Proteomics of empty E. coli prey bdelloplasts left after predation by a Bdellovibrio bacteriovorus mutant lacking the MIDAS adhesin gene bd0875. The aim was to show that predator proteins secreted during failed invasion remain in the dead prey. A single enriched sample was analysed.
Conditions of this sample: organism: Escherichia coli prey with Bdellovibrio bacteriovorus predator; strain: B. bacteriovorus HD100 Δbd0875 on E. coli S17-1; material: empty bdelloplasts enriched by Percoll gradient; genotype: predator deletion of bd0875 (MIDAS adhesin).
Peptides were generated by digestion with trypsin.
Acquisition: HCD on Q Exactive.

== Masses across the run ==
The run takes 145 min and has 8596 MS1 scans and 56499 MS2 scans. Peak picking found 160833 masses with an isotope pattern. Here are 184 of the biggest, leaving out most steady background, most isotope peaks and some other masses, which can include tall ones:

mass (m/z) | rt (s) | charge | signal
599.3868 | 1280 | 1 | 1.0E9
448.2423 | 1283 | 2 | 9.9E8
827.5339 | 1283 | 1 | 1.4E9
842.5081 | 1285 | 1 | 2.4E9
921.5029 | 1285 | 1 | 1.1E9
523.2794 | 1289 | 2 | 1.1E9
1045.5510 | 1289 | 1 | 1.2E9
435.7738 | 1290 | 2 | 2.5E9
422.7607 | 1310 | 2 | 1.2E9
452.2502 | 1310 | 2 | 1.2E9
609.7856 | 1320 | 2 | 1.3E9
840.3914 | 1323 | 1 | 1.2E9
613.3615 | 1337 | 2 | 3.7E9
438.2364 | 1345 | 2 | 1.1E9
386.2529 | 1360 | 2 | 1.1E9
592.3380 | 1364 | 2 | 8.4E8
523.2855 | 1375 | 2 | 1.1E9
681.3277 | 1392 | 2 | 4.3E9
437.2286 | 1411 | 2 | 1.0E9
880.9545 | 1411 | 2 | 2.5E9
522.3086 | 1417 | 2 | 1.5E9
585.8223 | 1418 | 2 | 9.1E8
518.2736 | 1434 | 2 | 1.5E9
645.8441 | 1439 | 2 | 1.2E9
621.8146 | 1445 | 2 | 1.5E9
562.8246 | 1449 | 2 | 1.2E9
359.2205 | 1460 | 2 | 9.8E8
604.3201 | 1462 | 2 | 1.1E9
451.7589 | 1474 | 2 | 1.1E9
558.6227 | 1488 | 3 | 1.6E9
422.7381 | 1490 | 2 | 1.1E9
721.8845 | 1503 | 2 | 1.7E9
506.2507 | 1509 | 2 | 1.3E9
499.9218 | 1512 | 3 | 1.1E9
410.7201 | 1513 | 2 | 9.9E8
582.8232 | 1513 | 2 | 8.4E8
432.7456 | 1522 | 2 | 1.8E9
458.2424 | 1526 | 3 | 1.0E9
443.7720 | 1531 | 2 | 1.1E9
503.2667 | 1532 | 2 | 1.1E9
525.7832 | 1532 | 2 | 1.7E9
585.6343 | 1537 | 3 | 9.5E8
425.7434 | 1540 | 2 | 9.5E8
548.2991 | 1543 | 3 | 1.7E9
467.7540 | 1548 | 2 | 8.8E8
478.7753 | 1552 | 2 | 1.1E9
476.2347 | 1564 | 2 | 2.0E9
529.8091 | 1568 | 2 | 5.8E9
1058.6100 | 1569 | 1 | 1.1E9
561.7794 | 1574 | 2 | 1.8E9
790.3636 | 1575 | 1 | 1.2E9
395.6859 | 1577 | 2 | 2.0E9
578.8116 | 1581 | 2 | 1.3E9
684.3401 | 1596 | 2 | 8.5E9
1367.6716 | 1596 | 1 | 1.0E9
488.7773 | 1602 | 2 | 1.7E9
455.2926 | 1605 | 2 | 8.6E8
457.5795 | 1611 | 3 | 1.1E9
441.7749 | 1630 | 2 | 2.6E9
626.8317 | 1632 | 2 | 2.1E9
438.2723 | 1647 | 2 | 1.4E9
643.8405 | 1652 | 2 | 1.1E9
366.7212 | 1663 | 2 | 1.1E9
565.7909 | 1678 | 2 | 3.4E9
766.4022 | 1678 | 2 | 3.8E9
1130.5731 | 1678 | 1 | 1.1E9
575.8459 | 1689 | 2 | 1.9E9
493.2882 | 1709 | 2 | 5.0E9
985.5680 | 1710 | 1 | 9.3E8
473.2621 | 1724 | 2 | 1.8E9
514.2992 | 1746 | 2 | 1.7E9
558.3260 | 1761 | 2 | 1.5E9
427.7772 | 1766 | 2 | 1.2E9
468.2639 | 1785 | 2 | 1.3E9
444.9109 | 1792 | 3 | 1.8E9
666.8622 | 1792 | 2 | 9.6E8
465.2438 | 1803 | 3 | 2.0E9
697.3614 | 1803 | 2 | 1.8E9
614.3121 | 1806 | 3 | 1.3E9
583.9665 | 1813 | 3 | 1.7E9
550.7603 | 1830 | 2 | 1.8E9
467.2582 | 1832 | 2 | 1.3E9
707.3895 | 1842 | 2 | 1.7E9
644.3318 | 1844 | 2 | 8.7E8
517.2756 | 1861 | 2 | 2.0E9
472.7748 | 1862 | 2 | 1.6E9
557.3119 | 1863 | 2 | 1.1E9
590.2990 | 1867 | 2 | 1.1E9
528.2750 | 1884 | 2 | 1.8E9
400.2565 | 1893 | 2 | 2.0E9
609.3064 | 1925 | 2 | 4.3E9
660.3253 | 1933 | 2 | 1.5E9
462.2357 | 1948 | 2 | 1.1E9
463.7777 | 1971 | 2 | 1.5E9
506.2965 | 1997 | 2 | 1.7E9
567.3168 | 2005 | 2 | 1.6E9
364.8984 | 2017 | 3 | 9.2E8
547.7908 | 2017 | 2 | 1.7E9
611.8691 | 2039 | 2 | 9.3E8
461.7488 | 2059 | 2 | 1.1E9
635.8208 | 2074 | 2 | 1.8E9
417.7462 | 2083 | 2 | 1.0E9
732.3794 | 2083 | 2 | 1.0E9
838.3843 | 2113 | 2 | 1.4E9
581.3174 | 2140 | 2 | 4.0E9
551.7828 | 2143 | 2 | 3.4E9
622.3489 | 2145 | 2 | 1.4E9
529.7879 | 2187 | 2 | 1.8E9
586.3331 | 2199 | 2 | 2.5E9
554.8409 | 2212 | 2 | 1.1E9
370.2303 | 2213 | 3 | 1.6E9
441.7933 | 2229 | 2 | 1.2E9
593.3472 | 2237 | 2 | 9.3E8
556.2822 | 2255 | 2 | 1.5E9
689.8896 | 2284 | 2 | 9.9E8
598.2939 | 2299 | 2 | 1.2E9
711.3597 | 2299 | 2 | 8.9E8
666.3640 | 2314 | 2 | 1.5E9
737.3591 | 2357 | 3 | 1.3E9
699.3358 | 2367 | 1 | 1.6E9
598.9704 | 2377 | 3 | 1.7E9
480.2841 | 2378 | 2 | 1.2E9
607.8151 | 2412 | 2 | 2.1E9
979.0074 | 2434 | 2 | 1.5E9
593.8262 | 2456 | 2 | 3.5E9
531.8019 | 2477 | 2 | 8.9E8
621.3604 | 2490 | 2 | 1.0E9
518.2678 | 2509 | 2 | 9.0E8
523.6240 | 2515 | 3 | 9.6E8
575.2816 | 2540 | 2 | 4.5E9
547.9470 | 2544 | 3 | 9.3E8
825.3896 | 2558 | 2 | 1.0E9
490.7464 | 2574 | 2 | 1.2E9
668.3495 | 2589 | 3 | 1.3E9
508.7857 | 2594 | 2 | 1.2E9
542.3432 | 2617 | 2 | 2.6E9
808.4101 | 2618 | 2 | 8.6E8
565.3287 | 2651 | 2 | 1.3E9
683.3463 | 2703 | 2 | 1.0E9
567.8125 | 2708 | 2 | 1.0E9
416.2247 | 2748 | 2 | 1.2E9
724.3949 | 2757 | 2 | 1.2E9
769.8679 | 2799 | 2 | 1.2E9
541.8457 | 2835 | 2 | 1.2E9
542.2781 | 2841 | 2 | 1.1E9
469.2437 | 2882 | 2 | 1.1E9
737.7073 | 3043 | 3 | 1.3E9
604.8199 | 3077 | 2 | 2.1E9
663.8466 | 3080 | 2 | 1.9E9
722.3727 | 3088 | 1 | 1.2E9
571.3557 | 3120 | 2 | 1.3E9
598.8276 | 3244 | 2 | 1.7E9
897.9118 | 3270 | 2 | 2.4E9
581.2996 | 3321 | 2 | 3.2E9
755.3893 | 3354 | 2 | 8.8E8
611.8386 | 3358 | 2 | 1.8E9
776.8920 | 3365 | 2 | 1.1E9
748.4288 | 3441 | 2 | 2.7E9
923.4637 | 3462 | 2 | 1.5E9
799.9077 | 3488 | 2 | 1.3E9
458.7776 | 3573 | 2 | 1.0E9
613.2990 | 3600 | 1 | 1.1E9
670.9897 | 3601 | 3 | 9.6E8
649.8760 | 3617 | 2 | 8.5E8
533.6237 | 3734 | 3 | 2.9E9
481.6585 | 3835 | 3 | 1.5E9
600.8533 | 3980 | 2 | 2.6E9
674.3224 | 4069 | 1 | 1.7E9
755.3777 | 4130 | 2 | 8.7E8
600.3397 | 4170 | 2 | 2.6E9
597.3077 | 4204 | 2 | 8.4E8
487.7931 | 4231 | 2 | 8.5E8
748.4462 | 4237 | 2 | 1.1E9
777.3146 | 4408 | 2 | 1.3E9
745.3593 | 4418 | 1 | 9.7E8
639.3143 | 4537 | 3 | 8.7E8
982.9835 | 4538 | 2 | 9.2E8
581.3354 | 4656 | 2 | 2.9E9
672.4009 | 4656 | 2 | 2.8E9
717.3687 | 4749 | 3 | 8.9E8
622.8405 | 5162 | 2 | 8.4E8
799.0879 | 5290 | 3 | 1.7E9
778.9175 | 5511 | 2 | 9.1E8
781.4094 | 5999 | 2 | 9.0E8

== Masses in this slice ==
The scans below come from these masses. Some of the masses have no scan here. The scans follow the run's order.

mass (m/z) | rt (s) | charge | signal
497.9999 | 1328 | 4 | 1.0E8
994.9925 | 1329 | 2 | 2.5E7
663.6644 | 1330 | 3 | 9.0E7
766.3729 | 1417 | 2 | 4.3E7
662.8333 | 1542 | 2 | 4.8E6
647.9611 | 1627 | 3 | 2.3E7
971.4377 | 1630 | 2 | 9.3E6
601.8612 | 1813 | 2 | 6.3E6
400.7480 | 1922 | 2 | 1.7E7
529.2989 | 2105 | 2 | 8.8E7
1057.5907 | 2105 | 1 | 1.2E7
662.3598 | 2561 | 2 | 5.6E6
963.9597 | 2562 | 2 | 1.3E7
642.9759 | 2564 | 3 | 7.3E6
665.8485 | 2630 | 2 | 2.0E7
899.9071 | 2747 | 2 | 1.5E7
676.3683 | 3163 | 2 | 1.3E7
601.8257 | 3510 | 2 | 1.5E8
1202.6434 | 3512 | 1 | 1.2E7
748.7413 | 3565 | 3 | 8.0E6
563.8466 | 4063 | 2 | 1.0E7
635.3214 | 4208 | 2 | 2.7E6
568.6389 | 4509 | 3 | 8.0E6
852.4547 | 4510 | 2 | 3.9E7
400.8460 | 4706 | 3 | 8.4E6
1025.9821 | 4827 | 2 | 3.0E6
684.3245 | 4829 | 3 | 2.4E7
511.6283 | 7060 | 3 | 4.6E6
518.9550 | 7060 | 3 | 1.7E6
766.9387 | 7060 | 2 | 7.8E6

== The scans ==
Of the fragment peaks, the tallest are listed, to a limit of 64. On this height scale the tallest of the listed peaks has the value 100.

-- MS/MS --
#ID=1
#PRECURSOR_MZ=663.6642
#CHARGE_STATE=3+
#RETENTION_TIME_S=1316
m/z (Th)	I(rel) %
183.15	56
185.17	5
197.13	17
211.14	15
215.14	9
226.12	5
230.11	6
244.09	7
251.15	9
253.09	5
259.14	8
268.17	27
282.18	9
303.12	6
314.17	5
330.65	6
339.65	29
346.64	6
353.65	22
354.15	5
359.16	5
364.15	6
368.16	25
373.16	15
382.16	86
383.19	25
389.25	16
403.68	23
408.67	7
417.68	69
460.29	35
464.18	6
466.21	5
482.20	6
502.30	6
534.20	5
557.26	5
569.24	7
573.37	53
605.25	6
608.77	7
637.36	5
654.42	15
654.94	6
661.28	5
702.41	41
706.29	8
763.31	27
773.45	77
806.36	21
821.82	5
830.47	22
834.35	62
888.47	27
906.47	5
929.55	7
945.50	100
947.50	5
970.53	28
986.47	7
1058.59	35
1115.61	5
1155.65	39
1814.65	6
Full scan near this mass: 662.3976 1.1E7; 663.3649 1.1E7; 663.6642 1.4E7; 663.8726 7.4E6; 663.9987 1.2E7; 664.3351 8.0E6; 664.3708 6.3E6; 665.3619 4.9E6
Call: AGTHDSHGAPLGDAEIALTR
Estimated confidence: 99%
Assigned peaks: 183.15 = internal PL-CO | 197.13 = internal LT-H2O | 211.14 = internal PL | 215.14 = internal LT | 226.12 = internal GAP | 230.11 = b3 | 244.09 = internal GDA | 253.09 = internal HD | 259.14 = y2-NH3 | 268.17 = internal PLG | 282.18 = internal APL | 314.17 = internal AEI | 353.65 = b7++ | 373.16 = b8-H2O++ | 382.16 = b8++ | 383.19 = internal PLGD | 389.25 = y3 | 408.67 = b9-H2O++ | 417.68 = b9++ | 460.29 = y4 | 464.18 = b5-H2O | 466.21 = b10++ | 482.20 = b5 | 569.24 = b6 | 573.37 = y5 | 608.77 = b13++ | 702.41 = y6 | 706.29 = b7 | 763.31 = b8 | 773.45 = y7 | 806.36 = a9 | 834.35 = b9 | 888.47 = y8 | 945.50 = y9 | 1058.59 = y10 | 1155.65 = y11

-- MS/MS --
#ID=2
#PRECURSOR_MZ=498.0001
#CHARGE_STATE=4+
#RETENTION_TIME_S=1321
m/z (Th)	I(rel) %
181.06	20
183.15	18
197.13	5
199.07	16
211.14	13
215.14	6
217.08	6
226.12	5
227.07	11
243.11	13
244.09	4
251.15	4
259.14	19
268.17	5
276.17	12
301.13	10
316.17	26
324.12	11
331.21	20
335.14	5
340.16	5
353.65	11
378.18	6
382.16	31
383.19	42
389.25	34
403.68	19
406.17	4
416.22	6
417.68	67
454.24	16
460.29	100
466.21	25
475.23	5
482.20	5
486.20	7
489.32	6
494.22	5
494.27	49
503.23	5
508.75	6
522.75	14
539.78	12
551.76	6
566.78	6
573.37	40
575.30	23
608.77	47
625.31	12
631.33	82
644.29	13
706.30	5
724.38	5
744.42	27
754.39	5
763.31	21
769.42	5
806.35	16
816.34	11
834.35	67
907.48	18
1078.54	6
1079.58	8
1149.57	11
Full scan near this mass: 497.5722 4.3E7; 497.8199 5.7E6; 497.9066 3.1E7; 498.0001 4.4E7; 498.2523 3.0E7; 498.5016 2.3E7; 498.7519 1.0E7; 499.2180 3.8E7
The same neutral mass as scan 1, at another charge and at about the same time. Shared peaks include scan 1's b8++, b9, b9++, b10++, b13++, y3, y4 and y5.
Call: AGTHDSHGAPLGDAEIALTR
Estimated confidence: 99%
Assigned peaks: 183.15 = internal PL-CO | 197.13 = internal LT-H2O | 211.14 = internal PL | 215.14 = internal LT | 226.12 = internal GAP | 244.09 = internal GDA | 259.14 = y2-NH3 | 268.17 = internal PLG | 276.17 = y2 | 353.65 = b7++ | 382.16 = b8++ | 383.19 = internal PLGD | 389.25 = y3 | 417.68 = b9++ | 460.29 = y4 | 466.21 = b10++ | 482.20 = b5 | 522.75 = b11++ | 573.37 = y5 | 608.77 = b13++ | 644.29 = b14++ | 706.30 = b7 | 754.39 = y15++ | 763.31 = b8 | 806.35 = a9 | 816.34 = b9-H2O | 834.35 = b9

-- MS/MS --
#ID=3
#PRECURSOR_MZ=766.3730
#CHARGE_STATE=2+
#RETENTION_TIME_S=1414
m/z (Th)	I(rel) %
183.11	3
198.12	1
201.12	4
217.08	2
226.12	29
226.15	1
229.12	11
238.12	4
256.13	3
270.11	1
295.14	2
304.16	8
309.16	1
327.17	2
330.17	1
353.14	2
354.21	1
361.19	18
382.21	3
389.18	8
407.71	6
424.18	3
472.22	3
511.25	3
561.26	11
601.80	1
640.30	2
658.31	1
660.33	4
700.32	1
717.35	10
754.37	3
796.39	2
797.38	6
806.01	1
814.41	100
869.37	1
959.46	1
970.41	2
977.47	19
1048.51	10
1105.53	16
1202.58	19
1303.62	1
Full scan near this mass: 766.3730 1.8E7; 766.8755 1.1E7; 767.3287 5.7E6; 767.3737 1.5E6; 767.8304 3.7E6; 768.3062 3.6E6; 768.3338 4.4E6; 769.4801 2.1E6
Call: IDTPGAYPGVGAEER
Estimated confidence: 99%
Assigned peaks: 201.12 = a2 | 217.08 = internal DT | 226.12 = internal PGA | 229.12 = b2 | 238.12 = internal TPG-H2O | 256.13 = internal TPG | 304.16 = y2 | 327.17 = internal TPGA | 330.17 = b3 | 382.21 = internal PGVGA | 389.18 = internal PGAY | 407.71 = y8++ | 511.25 = internal PGVGAE | 561.26 = y5 | 601.80 = y12++ | 660.33 = y6 | 717.35 = y7 | 796.39 = y8-H2O | 797.38 = b8-H2O | 814.41 = y8 | 959.46 = y9-H2O | 977.47 = y9 | 1048.51 = y10 | 1105.53 = y11 | 1202.58 = y12 | 1303.62 = y13

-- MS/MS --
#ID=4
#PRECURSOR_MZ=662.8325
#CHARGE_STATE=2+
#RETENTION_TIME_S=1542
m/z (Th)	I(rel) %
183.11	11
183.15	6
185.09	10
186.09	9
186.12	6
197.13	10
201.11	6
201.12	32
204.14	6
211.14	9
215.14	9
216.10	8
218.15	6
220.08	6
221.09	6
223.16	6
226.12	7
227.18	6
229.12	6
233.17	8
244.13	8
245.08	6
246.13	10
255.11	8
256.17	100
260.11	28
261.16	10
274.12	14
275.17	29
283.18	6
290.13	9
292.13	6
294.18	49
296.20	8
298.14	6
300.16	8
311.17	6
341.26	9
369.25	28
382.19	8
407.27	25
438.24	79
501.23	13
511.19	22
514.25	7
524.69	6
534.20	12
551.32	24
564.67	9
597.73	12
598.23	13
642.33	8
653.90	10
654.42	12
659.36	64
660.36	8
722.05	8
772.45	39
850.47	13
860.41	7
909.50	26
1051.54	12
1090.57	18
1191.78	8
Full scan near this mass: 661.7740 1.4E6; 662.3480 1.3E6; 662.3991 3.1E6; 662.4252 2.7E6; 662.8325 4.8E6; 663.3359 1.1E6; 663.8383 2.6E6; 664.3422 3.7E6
Call: IC(cam)SNADLIYGAK
Estimated confidence: 99%
Assigned peaks: 201.12 = y2-NH3 | 218.15 = y2 | 246.13 = a2 | 274.12 = b2 | 275.17 = y3 | 292.13 = internal YGA | 300.16 = internal ADL | 438.24 = y4 | 551.32 = y5 | 850.47 = y8 | 1051.54 = y10

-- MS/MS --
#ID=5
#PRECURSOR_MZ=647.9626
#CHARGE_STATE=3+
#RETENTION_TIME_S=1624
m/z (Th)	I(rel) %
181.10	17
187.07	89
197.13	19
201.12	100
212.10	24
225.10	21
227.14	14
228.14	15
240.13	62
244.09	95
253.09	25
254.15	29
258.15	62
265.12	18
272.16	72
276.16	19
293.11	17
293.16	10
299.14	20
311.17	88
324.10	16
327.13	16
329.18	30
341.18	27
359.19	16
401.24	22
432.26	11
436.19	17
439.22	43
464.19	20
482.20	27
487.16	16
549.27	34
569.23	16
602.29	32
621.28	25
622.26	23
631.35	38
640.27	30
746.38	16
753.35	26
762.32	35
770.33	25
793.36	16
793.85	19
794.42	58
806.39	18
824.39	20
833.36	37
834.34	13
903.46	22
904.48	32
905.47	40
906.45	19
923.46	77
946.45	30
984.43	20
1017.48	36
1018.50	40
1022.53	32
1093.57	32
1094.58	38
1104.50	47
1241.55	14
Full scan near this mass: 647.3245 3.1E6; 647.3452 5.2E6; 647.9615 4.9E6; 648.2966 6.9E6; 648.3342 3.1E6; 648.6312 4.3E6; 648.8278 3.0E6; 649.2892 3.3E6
Call: ADGLGTADHSALAC(cam)YYEK
Estimated confidence: 99%
Assigned peaks: 187.07 = b2 | 228.14 = internal GLG | 244.09 = b3 | 258.15 = y2-H2O | 276.16 = y2 | 329.18 = internal GLGT | 439.22 = y3 | 602.29 = y4 | 621.28 = y10++ | 762.32 = y5 | 793.36 = y14++ | 833.36 = y6 | 946.45 = y7 | 1017.48 = y8 | 1104.50 = y9 | 1241.55 = y10
Probably mixed in: SLAVEYAQSGIR [z=2] - 201.12 = b2 | 272.16 = b3 | 432.26 = y4 | 631.35 = y6 | 794.42 = y7 | 923.46 = y8 | 1022.53 = y9 | 1093.57 = y10

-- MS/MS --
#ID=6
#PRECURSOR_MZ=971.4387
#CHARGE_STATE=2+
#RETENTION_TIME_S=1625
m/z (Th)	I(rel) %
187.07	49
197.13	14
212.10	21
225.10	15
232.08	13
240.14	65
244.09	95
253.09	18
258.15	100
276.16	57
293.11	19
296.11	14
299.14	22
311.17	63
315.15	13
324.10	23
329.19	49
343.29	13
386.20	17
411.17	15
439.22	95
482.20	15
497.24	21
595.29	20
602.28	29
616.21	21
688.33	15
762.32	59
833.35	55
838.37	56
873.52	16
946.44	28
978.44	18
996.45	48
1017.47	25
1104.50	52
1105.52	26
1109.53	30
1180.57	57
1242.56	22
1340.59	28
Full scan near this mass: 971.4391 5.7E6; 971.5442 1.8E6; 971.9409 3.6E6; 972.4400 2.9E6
The same neutral mass as scan 5, at another charge and at about the same time. Shared peaks include scan 5's y2, y3, y4, y5, y6, y7, y8 and y9.
Call: ADGLGTADHSALAC(cam)YYEK
Estimated confidence: 99%
Assigned peaks: 187.07 = b2 | 225.10 = internal HS | 232.08 = internal AC(cam) | 244.09 = b3 | 253.09 = internal DH | 258.15 = y2-H2O | 276.16 = y2 | 293.11 = internal YE | 296.11 = internal C(cam)Y-CO | 324.10 = internal C(cam)Y | 411.17 = internal ADHS | 439.22 = y3 | 497.24 = b6-H2O | 602.28 = y4 | 616.21 = internal C(cam)YYE | 762.32 = y5 | 833.35 = y6 | 838.37 = b9 | 946.44 = y7 | 978.44 = b11-H2O | 996.45 = b11 | 1017.47 = y8 | 1104.50 = y9 | 1109.53 = b12 | 1180.57 = b13 | 1340.59 = b14

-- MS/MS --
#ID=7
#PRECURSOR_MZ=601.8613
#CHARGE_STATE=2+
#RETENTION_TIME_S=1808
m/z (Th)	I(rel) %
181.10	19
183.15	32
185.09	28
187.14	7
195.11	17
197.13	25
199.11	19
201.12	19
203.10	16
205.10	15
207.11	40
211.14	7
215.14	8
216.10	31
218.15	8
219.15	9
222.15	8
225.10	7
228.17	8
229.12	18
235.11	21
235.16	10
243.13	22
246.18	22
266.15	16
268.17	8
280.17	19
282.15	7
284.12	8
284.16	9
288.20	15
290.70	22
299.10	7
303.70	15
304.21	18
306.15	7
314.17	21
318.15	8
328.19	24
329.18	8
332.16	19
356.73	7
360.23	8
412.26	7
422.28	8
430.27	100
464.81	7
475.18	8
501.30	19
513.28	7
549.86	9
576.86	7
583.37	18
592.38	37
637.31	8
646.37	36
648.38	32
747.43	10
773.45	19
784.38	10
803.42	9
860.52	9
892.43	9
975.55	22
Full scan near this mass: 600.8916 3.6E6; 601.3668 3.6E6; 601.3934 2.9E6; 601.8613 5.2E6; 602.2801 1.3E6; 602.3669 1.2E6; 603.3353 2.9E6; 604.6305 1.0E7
Call: KVDLVFAPSVK
Estimated confidence: 99%
Assigned peaks: 211.14 = b2-NH3 | 228.17 = b2 | 246.18 = y2 | 266.15 = internal PSV-H2O | 284.16 = internal PSV | 328.19 = internal VDL | 360.23 = internal LVF | 412.26 = y4-H2O | 430.27 = y4 | 501.30 = y5 | 648.38 = y6 | 747.43 = y7 | 773.45 = b7 | 860.52 = y8 | 975.55 = y9

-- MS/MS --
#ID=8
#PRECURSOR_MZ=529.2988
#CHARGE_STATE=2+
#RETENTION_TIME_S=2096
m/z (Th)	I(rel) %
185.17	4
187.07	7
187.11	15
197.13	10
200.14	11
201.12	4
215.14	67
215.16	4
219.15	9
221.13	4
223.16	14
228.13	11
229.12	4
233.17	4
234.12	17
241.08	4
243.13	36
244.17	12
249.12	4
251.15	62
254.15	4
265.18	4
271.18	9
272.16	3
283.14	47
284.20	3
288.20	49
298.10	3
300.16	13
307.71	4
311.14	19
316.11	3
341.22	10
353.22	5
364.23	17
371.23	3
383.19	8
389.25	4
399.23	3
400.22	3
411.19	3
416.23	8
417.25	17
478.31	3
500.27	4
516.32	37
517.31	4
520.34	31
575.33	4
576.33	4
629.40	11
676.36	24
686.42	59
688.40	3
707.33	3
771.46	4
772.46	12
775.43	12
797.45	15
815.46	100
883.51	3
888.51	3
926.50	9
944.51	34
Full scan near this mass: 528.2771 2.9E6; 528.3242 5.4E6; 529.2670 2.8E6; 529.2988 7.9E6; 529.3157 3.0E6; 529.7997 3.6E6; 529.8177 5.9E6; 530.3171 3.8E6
Call: LEEGLVELR
Estimated confidence: 99%
Assigned peaks: 187.07 = internal EG | 201.12 = internal VE-CO | 215.14 = a2 | 229.12 = internal VE | 243.13 = b2 | 271.18 = y2-NH3 | 288.20 = y2 | 298.10 = internal EEG-H2O | 300.16 = internal EGL | 316.11 = internal EEG | 399.23 = y7-H2O++ | 400.22 = y3-NH3 | 411.19 = b4-H2O | 417.25 = y3 | 516.32 = y4 | 629.40 = y5 | 686.42 = y6 | 797.45 = y7-H2O | 815.46 = y7 | 926.50 = y8-H2O | 944.51 = y8

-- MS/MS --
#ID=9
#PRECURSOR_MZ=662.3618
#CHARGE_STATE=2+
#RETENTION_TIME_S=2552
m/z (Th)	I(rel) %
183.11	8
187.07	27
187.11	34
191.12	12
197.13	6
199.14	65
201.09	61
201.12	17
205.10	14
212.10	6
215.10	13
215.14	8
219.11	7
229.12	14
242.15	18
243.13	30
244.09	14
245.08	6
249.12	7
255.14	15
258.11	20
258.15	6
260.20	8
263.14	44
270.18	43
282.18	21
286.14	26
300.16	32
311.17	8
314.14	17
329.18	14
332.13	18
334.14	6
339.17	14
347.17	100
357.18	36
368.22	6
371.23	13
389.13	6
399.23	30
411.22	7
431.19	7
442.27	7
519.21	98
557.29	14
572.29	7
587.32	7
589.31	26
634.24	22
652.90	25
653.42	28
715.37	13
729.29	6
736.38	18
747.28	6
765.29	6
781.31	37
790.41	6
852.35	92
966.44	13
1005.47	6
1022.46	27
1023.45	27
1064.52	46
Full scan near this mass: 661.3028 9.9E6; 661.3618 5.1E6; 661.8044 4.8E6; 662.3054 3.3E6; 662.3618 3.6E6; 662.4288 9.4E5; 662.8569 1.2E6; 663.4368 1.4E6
Call: no peptide assigned

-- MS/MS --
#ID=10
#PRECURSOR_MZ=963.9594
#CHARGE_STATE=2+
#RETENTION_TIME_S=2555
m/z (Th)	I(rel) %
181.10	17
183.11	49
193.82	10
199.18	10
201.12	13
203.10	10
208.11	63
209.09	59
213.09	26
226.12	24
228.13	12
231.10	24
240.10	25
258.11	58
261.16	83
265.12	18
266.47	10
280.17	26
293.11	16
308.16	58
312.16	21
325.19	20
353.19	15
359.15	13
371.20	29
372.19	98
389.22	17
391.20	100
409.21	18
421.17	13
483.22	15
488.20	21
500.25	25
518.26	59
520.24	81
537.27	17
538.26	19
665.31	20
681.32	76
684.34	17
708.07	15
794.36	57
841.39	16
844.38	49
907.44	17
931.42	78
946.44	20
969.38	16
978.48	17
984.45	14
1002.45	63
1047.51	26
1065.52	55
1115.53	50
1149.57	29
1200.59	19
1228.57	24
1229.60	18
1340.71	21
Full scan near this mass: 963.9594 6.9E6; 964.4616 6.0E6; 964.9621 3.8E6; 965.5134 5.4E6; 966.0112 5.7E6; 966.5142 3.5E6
Call: QPVTEQEIASYYEQNK
Estimated confidence: 99%
Assigned peaks: 183.11 = internal VT-H2O | 201.12 = internal VT | 203.10 = internal TE-CO | 208.11 = b2-H2O | 209.09 = b2-NH3 | 213.09 = internal TE-H2O | 226.12 = b2 | 231.10 = internal TE | 240.10 = internal EQ-H2O | 258.11 = internal EQ | 261.16 = y2 | 265.12 = internal YE-CO | 293.11 = internal YE | 308.16 = b3-NH3 | 325.19 = b3 | 359.15 = internal TEQ | 371.20 = y3-H2O | 372.19 = y3-NH3 | 389.22 = y3 | 409.21 = b4-NH3 | 421.17 = internal YEQ | 500.25 = y4-H2O | 518.26 = y4 | 537.27 = b5-H2O | 681.32 = y5 | 794.36 = b7-H2O | 844.38 = y6 | 907.44 = b8-H2O | 931.42 = y7 | 978.48 = b9-H2O | 984.45 = y8-H2O | 1002.45 = y8 | 1065.52 = b10-H2O | 1115.53 = y9 | 1228.57 = b11-H2O

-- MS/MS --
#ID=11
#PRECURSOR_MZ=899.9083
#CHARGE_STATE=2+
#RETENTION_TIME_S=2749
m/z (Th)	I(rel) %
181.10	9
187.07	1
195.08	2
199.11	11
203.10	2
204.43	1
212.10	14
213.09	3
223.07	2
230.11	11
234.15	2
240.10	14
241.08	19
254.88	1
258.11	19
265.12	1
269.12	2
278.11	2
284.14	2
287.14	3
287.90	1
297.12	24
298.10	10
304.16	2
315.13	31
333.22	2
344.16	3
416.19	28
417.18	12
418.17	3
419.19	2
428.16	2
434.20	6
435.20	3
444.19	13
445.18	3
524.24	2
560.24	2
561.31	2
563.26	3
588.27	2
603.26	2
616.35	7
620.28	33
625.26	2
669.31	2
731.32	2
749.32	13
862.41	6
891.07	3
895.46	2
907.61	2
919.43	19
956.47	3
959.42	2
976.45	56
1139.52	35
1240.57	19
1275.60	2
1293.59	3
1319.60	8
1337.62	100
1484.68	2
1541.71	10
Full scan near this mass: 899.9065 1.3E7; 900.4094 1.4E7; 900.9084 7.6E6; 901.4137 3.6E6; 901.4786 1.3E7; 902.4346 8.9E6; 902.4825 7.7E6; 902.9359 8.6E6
Call: QEGFPTYGGLEGGAMER
Estimated confidence: 99%
Assigned peaks: 181.10 = internal PT-H2O | 187.07 = internal EG | 199.11 = internal PT | 230.11 = a2 | 240.10 = b2-H2O | 241.08 = b2-NH3 | 258.11 = b2 | 265.12 = internal TY | 278.11 = internal YGG | 287.14 = a3 | 297.12 = b3-H2O | 298.10 = b3-NH3 | 304.16 = y2 | 315.13 = b3 | 418.17 = y3-NH3 | 435.20 = y3 | 444.19 = b4-H2O | 445.18 = b4-NH3 | 563.26 = y5 | 603.26 = y6-NH3 | 620.28 = y6 | 669.31 = y13++ | 731.32 = y7-H2O | 749.32 = y7 | 862.41 = y8 | 919.43 = y9 | 959.42 = y10-NH3 | 976.45 = y10 | 1139.52 = y11 | 1240.57 = y12 | 1293.59 = b13 | 1319.60 = y13-H2O | 1337.62 = y13 | 1484.68 = y14 | 1541.71 = y15

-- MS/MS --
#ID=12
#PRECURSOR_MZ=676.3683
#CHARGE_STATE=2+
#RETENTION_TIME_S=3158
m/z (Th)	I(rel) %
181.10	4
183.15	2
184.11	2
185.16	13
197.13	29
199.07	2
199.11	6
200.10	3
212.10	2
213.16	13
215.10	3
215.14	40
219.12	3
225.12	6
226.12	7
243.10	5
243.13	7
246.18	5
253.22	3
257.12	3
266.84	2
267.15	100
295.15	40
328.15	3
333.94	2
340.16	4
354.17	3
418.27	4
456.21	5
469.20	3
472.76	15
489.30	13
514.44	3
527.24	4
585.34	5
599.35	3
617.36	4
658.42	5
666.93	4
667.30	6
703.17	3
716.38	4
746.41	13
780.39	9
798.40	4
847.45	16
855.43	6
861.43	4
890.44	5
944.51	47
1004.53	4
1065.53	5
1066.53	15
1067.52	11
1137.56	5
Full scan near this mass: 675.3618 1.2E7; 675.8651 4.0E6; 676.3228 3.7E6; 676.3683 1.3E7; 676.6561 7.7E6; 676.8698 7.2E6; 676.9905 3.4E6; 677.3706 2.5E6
Call: FFLPTEQAGTLK
Estimated confidence: 99%
Assigned peaks: 181.10 = internal PT-H2O | 197.13 = internal TL-H2O | 199.11 = internal PT | 200.10 = internal QA | 215.14 = internal TL | 257.12 = internal QAG | 267.15 = a2 | 295.15 = b2 | 328.15 = internal PTE | 418.27 = y4 | 456.21 = internal PTEQ | 472.76 = y9++ | 489.30 = y5 | 527.24 = internal PTEQA | 599.35 = y6-H2O | 617.36 = y6 | 746.41 = y7 | 847.45 = y8 | 944.51 = y9

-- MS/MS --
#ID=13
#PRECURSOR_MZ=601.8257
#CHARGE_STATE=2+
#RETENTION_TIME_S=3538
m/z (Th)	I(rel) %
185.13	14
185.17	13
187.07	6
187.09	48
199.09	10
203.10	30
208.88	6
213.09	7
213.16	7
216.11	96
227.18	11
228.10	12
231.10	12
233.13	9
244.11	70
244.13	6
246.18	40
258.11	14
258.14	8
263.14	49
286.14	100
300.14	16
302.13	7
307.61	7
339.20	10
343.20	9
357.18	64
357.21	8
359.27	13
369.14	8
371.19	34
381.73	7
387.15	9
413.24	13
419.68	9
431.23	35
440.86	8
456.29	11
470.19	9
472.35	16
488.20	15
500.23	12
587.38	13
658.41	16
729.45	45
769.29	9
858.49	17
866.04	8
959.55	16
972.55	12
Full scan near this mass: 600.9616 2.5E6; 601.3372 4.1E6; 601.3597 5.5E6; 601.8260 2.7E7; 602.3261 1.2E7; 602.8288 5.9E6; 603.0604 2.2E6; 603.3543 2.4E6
Call: GWTEAADLIVK
Estimated confidence: 99%
Assigned peaks: 216.11 = a2 | 244.11 = b2 | 246.18 = y2 | 258.11 = internal AAD | 359.27 = y3 | 371.19 = internal AADL | 387.15 = internal EAAD | 413.24 = internal ADLI | 472.35 = y4 | 587.38 = y5 | 658.41 = y6 | 729.45 = y7 | 858.49 = y8 | 959.55 = y9

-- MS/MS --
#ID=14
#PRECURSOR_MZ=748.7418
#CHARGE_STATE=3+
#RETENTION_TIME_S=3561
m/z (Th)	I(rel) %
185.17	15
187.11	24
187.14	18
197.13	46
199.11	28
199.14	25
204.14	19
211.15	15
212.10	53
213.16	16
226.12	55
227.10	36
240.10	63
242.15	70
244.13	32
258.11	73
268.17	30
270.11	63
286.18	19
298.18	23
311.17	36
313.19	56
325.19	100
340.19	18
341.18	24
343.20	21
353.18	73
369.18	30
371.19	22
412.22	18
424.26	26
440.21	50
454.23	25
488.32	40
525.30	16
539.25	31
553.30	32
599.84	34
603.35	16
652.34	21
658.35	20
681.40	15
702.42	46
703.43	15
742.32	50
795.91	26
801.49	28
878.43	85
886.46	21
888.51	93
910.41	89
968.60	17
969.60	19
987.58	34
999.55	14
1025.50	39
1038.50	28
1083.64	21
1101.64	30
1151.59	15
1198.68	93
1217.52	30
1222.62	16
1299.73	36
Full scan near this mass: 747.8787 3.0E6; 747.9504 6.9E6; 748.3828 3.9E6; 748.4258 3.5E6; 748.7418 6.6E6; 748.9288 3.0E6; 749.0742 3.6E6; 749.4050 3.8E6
Call: GVSVVVLPGDVALKPAPEGATMH
Estimated confidence: 90%
Assigned peaks: 226.12 = b3-H2O | 240.10 = internal EGA-H2O | 244.13 = b3 | 258.11 = internal EGA | 268.17 = internal LPG | 270.11 = internal PGD | 286.18 = internal VSV | 325.19 = b4-H2O | 343.20 = b4 | 369.18 = internal PGDV | 424.26 = b5-H2O | 440.21 = internal PGDVA | 652.34 = y13-H2O++ | 742.32 = y7 | 795.91 = y16++ | 910.41 = y9 | 1038.50 = y10 | 1151.59 = y11 | 1222.62 = y12

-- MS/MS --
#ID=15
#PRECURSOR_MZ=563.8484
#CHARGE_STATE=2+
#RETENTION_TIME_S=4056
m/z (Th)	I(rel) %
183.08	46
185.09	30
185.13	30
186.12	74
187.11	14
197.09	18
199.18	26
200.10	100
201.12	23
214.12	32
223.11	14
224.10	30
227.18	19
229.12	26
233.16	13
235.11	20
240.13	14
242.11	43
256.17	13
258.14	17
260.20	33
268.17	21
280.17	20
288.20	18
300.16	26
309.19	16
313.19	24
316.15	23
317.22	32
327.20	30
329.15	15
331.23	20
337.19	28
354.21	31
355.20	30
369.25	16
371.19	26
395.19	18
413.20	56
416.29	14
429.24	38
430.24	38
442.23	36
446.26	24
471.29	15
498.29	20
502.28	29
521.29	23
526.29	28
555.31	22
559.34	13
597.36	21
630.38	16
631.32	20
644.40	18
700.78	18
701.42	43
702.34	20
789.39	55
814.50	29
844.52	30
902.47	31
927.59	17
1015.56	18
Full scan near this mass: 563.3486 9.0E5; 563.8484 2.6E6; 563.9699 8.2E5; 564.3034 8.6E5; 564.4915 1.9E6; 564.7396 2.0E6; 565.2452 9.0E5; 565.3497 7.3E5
Call: AQLLAAIDALK
Estimated confidence: 99%
Assigned peaks: 183.08 = b2-NH3 | 200.10 = b2 | 256.17 = internal LAA | 260.20 = y2 | 300.16 = internal AID | 313.19 = b3 | 331.23 = y3 | 369.25 = internal LLAA | 371.19 = internal AAID | 446.26 = y4 | 559.34 = y5 | 630.38 = y6 | 701.42 = y7 | 814.50 = y8 | 927.59 = y9

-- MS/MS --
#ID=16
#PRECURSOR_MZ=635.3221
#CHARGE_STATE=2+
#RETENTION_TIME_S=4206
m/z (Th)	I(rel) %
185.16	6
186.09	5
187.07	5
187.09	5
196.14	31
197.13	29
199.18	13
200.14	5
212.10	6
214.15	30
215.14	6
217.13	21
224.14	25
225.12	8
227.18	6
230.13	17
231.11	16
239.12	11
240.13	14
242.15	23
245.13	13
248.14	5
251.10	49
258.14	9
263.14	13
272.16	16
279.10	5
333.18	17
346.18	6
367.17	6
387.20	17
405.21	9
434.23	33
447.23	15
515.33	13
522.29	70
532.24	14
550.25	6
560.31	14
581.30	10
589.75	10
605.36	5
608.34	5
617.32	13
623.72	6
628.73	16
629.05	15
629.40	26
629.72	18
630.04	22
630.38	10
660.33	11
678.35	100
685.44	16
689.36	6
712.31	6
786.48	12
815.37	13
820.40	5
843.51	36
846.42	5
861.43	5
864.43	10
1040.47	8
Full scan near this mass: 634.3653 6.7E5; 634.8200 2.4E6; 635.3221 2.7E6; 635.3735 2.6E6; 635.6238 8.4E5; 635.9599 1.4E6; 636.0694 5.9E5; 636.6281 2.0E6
Call: QLYWPFTGEK selected as M+1
Estimated confidence: 50%
Close rivals: QIYWPFTGEK selected as M+1 - 50%
These differ only by I and L, which have the same mass.
Assigned peaks for the leading candidate: 214.15 = a2 | 224.14 = b2-H2O | 225.12 = b2-NH3 | 242.15 = b2 | 258.14 = y2-H2O | 333.18 = y3 | 346.18 = internal PFT | 387.20 = b3-H2O | 405.21 = b3 | 434.23 = y4 | 532.24 = internal PFTGE | 581.30 = y5 | 660.33 = y6-H2O | 678.35 = y6 | 846.42 = y7-H2O | 864.43 = y7

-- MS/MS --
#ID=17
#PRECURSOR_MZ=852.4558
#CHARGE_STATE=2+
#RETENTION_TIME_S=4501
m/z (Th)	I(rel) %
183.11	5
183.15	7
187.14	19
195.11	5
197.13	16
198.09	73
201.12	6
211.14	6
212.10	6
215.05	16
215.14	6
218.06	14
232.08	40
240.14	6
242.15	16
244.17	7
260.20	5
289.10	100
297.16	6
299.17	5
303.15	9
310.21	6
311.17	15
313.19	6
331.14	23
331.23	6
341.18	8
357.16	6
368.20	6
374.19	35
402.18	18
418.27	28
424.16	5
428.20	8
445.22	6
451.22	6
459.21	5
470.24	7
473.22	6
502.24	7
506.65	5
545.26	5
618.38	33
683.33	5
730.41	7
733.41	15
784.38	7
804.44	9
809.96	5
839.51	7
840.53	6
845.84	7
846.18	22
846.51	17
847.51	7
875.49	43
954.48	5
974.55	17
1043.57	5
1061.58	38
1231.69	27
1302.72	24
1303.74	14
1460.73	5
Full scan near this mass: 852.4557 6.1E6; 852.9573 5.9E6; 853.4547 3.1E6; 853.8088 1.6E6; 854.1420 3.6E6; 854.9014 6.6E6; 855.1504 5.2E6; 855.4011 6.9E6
Call: AC(cam)GIAGLSVAADSLSAIK
Estimated confidence: 99%
Assigned peaks: 183.11 = internal LS-H2O | 201.12 = internal LS | 218.06 = internal C(cam)G | 232.08 = b2 | 242.15 = internal GIA | 260.20 = y2 | 289.10 = b3 | 299.17 = internal GIAG | 331.14 = internal C(cam)GI | 331.23 = y3 | 374.19 = a4 | 402.18 = b4 | 418.27 = y4 | 445.22 = a5 | 473.22 = b5 | 618.38 = y6 | 733.41 = y7 | 804.44 = y8 | 875.49 = y9 | 974.55 = y10 | 1043.57 = y11-H2O | 1061.58 = y11 | 1231.69 = y13 | 1302.72 = y14

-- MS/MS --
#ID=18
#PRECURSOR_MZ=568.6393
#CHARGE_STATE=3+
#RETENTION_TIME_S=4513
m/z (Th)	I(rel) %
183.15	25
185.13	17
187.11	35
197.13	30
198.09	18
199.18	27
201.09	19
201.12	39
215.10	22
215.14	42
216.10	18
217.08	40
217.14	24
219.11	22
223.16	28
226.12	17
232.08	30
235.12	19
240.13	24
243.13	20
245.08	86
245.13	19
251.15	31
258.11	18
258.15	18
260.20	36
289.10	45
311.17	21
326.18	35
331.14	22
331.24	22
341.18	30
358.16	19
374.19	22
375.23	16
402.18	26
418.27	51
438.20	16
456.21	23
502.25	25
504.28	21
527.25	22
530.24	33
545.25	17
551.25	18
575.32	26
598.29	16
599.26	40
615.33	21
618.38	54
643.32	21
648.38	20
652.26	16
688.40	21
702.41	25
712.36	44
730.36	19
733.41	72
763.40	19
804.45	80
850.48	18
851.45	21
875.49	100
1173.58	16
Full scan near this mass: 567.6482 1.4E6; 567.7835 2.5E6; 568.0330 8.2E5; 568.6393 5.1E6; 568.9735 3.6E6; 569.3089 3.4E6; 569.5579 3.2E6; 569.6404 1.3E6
The same neutral mass as scan 17, at another charge and at about the same time. Shared peaks include scan 17's b4, y2, y3, y4, y6, y7, y8 and y9.
Call: AC(cam)GIAGLSVAADSLSAIK
Estimated confidence: 99%
Assigned peaks: 201.12 = y4-NH3++ | 232.08 = b2 | 240.13 = internal GLS-H2O | 258.11 = internal AAD | 258.15 = internal GLS | 260.20 = y2 | 289.10 = b3 | 331.14 = internal C(cam)GI | 331.24 = y3 | 374.19 = a4 | 402.18 = b4 | 418.27 = y4 | 502.25 = a6 | 530.24 = b6 | 615.33 = a7 | 618.38 = y6 | 643.32 = b7 | 730.36 = b8 | 733.41 = y7 | 804.45 = y8 | 875.49 = y9

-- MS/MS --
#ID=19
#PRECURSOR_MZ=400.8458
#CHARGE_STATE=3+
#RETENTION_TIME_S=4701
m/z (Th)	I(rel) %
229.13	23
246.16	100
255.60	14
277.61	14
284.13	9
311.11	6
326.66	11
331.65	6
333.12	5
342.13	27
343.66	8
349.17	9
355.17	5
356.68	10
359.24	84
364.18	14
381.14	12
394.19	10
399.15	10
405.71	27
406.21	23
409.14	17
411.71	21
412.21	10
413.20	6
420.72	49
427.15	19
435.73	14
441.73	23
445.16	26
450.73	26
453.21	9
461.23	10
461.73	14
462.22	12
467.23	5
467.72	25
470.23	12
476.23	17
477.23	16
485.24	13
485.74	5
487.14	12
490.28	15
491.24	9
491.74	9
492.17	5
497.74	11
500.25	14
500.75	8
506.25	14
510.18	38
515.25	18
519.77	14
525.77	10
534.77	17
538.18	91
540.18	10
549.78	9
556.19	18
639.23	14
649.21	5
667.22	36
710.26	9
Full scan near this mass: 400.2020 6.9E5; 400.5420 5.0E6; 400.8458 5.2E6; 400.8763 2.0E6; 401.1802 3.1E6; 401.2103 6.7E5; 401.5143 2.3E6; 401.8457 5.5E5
Call: none found

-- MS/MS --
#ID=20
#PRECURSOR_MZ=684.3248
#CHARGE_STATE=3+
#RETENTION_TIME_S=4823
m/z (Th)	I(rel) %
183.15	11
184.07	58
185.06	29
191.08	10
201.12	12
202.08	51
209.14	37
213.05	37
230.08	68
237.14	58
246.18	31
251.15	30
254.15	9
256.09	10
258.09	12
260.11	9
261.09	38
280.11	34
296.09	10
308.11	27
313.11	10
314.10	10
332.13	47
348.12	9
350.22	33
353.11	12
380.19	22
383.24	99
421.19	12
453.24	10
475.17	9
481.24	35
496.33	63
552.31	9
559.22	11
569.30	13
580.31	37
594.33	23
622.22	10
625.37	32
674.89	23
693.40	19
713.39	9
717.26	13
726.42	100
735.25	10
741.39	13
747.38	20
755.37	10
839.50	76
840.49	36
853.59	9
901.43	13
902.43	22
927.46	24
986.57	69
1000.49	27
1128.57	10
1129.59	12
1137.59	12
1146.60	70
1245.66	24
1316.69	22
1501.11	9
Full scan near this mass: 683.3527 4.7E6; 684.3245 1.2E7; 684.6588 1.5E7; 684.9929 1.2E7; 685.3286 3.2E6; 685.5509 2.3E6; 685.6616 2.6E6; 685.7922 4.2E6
Call: NDTGSMEAVC(cam)FLTELHVK
Estimated confidence: 99%
Assigned peaks: 202.08 = a2 | 209.14 = internal HV-CO | 213.05 = b2-NH3 | 230.08 = b2 | 237.14 = internal HV | 246.18 = y2 | 251.15 = internal LH | 260.11 = internal VC(cam) | 261.09 = internal ME | 280.11 = internal C(cam)F-CO | 308.11 = internal C(cam)F | 313.11 = b3-H2O | 314.10 = b3-NH3 | 332.13 = internal MEA | 348.12 = internal SME | 350.22 = internal LHV | 380.19 = internal ELH | 383.24 = y3 | 421.19 = internal C(cam)FL | 481.24 = internal TELH | 496.33 = y4 | 625.37 = y5 | 717.26 = b7-H2O | 726.42 = y6 | 839.50 = y7 | 986.57 = y8 | 1146.60 = y9 | 1245.66 = y10

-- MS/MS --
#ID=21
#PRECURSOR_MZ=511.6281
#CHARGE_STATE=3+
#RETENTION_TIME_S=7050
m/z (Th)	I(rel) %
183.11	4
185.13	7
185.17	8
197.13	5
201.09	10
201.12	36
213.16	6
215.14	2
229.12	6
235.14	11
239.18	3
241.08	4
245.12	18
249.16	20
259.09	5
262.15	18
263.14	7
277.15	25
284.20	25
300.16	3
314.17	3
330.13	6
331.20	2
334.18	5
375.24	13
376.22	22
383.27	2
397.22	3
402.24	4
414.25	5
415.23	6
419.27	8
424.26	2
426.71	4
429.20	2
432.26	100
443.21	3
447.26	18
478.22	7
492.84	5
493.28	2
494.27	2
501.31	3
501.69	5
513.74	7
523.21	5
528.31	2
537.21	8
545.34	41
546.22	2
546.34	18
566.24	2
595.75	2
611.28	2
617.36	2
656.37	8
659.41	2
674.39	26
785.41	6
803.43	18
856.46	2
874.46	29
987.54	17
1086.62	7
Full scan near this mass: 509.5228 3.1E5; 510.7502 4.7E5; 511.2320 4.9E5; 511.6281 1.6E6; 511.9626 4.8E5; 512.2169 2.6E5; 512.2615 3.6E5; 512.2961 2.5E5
Call: AVLYVIAEELGISR
Estimated confidence: 99%
Assigned peaks: 183.11 = internal IS-H2O | 185.13 = internal IA | 185.17 = internal VL-CO | 201.09 = internal AE | 201.12 = internal IS | 213.16 = internal VL | 235.14 = internal YV-CO | 241.08 = internal EE-H2O | 245.12 = y2-NH3 | 249.16 = internal LY-CO | 259.09 = internal EE | 262.15 = y2 | 263.14 = internal YV | 277.15 = internal LY | 284.20 = b3 | 300.16 = internal ELG | 314.17 = internal IAE | 330.13 = internal AEE | 375.24 = y3 | 376.22 = internal VLY | 414.25 = y4-H2O | 415.23 = y4-NH3 | 419.27 = a4 | 429.20 = internal EELG | 432.26 = y4 | 443.21 = internal IAEE | 447.26 = b4 | 528.31 = b5-H2O | 545.34 = y5 | 546.34 = b5 | 656.37 = y6-H2O | 659.41 = b6 | 674.39 = y6 | 785.41 = y7-H2O | 803.43 = y7 | 856.46 = y8-H2O | 874.46 = y8 | 987.54 = y9 | 1086.62 = y10

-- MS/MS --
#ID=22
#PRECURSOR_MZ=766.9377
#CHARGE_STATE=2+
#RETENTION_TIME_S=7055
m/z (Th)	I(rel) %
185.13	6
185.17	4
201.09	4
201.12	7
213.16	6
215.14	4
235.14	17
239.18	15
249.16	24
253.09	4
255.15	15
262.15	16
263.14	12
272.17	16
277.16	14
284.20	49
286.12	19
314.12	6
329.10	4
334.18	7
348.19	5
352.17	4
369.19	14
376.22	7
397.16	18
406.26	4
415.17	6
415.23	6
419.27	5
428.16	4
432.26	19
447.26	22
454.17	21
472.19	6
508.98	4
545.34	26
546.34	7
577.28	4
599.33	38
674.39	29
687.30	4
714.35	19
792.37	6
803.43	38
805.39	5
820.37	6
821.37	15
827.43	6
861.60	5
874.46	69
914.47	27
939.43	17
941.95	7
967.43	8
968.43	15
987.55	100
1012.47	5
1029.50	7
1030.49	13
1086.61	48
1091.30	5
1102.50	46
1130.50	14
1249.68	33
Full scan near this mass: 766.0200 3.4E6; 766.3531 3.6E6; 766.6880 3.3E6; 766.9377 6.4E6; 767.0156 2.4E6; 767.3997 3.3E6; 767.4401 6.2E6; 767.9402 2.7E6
Same neutral mass as scan 21, in a different charge state and at about the same time. Recurring here: that scan's y2, y4, y5, y6, y7, y8, y9 and y10.
Call: AVLYVIAEELGISR
Estimated confidence: 99%
Assigned peaks: 185.13 = internal IA | 185.17 = internal VL-CO | 201.09 = internal AE | 201.12 = internal IS | 213.16 = internal VL | 235.14 = internal YV-CO | 249.16 = internal LY-CO | 262.15 = y2 | 263.14 = internal YV | 277.16 = internal LY | 284.20 = b3 | 376.22 = internal VLY | 415.23 = y4-NH3 | 432.26 = y4 | 447.26 = b4 | 545.34 = y5 | 546.34 = b5 | 674.39 = y6 | 803.43 = y7 | 874.46 = y8 | 987.55 = y9 | 1086.61 = y10 | 1249.68 = y11

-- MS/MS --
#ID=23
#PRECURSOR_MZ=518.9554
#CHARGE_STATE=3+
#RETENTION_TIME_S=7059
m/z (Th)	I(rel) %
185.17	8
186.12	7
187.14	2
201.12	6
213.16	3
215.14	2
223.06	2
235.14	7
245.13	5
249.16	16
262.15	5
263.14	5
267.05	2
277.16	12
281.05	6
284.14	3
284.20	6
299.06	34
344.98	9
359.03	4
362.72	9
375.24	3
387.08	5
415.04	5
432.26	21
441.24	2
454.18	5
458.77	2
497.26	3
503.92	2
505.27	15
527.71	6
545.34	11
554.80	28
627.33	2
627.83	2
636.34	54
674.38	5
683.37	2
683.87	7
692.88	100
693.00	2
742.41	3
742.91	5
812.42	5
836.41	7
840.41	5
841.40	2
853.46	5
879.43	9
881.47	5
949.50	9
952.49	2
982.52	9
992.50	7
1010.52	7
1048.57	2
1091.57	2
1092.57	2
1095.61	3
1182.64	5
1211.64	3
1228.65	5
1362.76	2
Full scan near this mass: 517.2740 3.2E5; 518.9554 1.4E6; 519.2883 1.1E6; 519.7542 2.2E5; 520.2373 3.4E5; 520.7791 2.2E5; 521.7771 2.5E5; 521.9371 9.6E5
Relative to scan 21, this peptide measures about 21.98 Da heavier. Recurring here: that scan's b3, y2, y3, y4, y5 and y6.
Call: AVLYVIAEELGISR and a sodium ion in place of a proton (+21.982 Da), position not fixed by the fragments
Estimated confidence: 90%
Assigned peaks: 185.17 = internal VL-CO | 201.12 = internal IS | 213.16 = internal VL | 235.14 = internal YV-CO | 245.13 = y2-NH3 | 249.16 = internal LY-CO | 262.15 = y2 | 263.14 = internal YV | 277.16 = internal LY | 284.20 = b3 | 375.24 = y3 | 432.26 = y4 | 505.27 = y9++ | 545.34 = y5 | 554.80 = y10++ | 627.33 = y11-H2O++ | 636.34 = y11++ | 674.38 = y6 | 683.87 = y12-H2O++ | 692.88 = y12++ | 742.41 = y13++ | 879.43 = y8-NH3 | 992.50 = b9-H2O | 1010.52 = b9 | 1091.57 = y10-NH3 | 1092.57 = y10-NH3 isotope

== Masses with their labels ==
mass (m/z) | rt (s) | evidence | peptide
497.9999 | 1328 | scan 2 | AGTHDSHGAPLGDAEIALTR
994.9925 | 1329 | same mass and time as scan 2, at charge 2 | AGTHDSHGAPLGDAEIALTR
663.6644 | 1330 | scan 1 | AGTHDSHGAPLGDAEIALTR
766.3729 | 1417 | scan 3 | IDTPGAYPGVGAEER
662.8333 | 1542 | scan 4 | IC(cam)SNADLIYGAK
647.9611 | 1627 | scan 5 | ADGLGTADHSALAC(cam)YYEK
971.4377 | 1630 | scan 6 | ADGLGTADHSALAC(cam)YYEK
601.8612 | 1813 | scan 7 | KVDLVFAPSVK
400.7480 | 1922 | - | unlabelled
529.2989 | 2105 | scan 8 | LEEGLVELR
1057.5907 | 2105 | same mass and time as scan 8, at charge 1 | LEEGLVELR
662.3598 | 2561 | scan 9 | unlabelled
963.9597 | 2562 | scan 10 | QPVTEQEIASYYEQNK
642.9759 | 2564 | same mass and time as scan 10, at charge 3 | QPVTEQEIASYYEQNK
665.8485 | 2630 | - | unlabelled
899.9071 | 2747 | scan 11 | QEGFPTYGGLEGGAMER
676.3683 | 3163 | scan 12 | FFLPTEQAGTLK
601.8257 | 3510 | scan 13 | GWTEAADLIVK
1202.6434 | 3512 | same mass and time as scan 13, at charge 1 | GWTEAADLIVK
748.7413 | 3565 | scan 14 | GVSVVVLPGDVALKPAPEGATMH
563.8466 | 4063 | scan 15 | AQLLAAIDALK
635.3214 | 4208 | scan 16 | QLYWPFTGEK selected as M+1 (I or L uncertain)
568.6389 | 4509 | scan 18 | AC(cam)GIAGLSVAADSLSAIK
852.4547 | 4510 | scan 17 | AC(cam)GIAGLSVAADSLSAIK
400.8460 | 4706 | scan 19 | unlabelled
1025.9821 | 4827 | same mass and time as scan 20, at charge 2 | NDTGSMEAVC(cam)FLTELHVK
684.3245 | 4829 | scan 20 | NDTGSMEAVC(cam)FLTELHVK
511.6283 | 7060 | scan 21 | AVLYVIAEELGISR
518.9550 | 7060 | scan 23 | AVLYVIAEELGISR with a sodium ion in place of a proton (+21.982 Da) (unlocalised)
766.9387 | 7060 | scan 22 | AVLYVIAEELGISR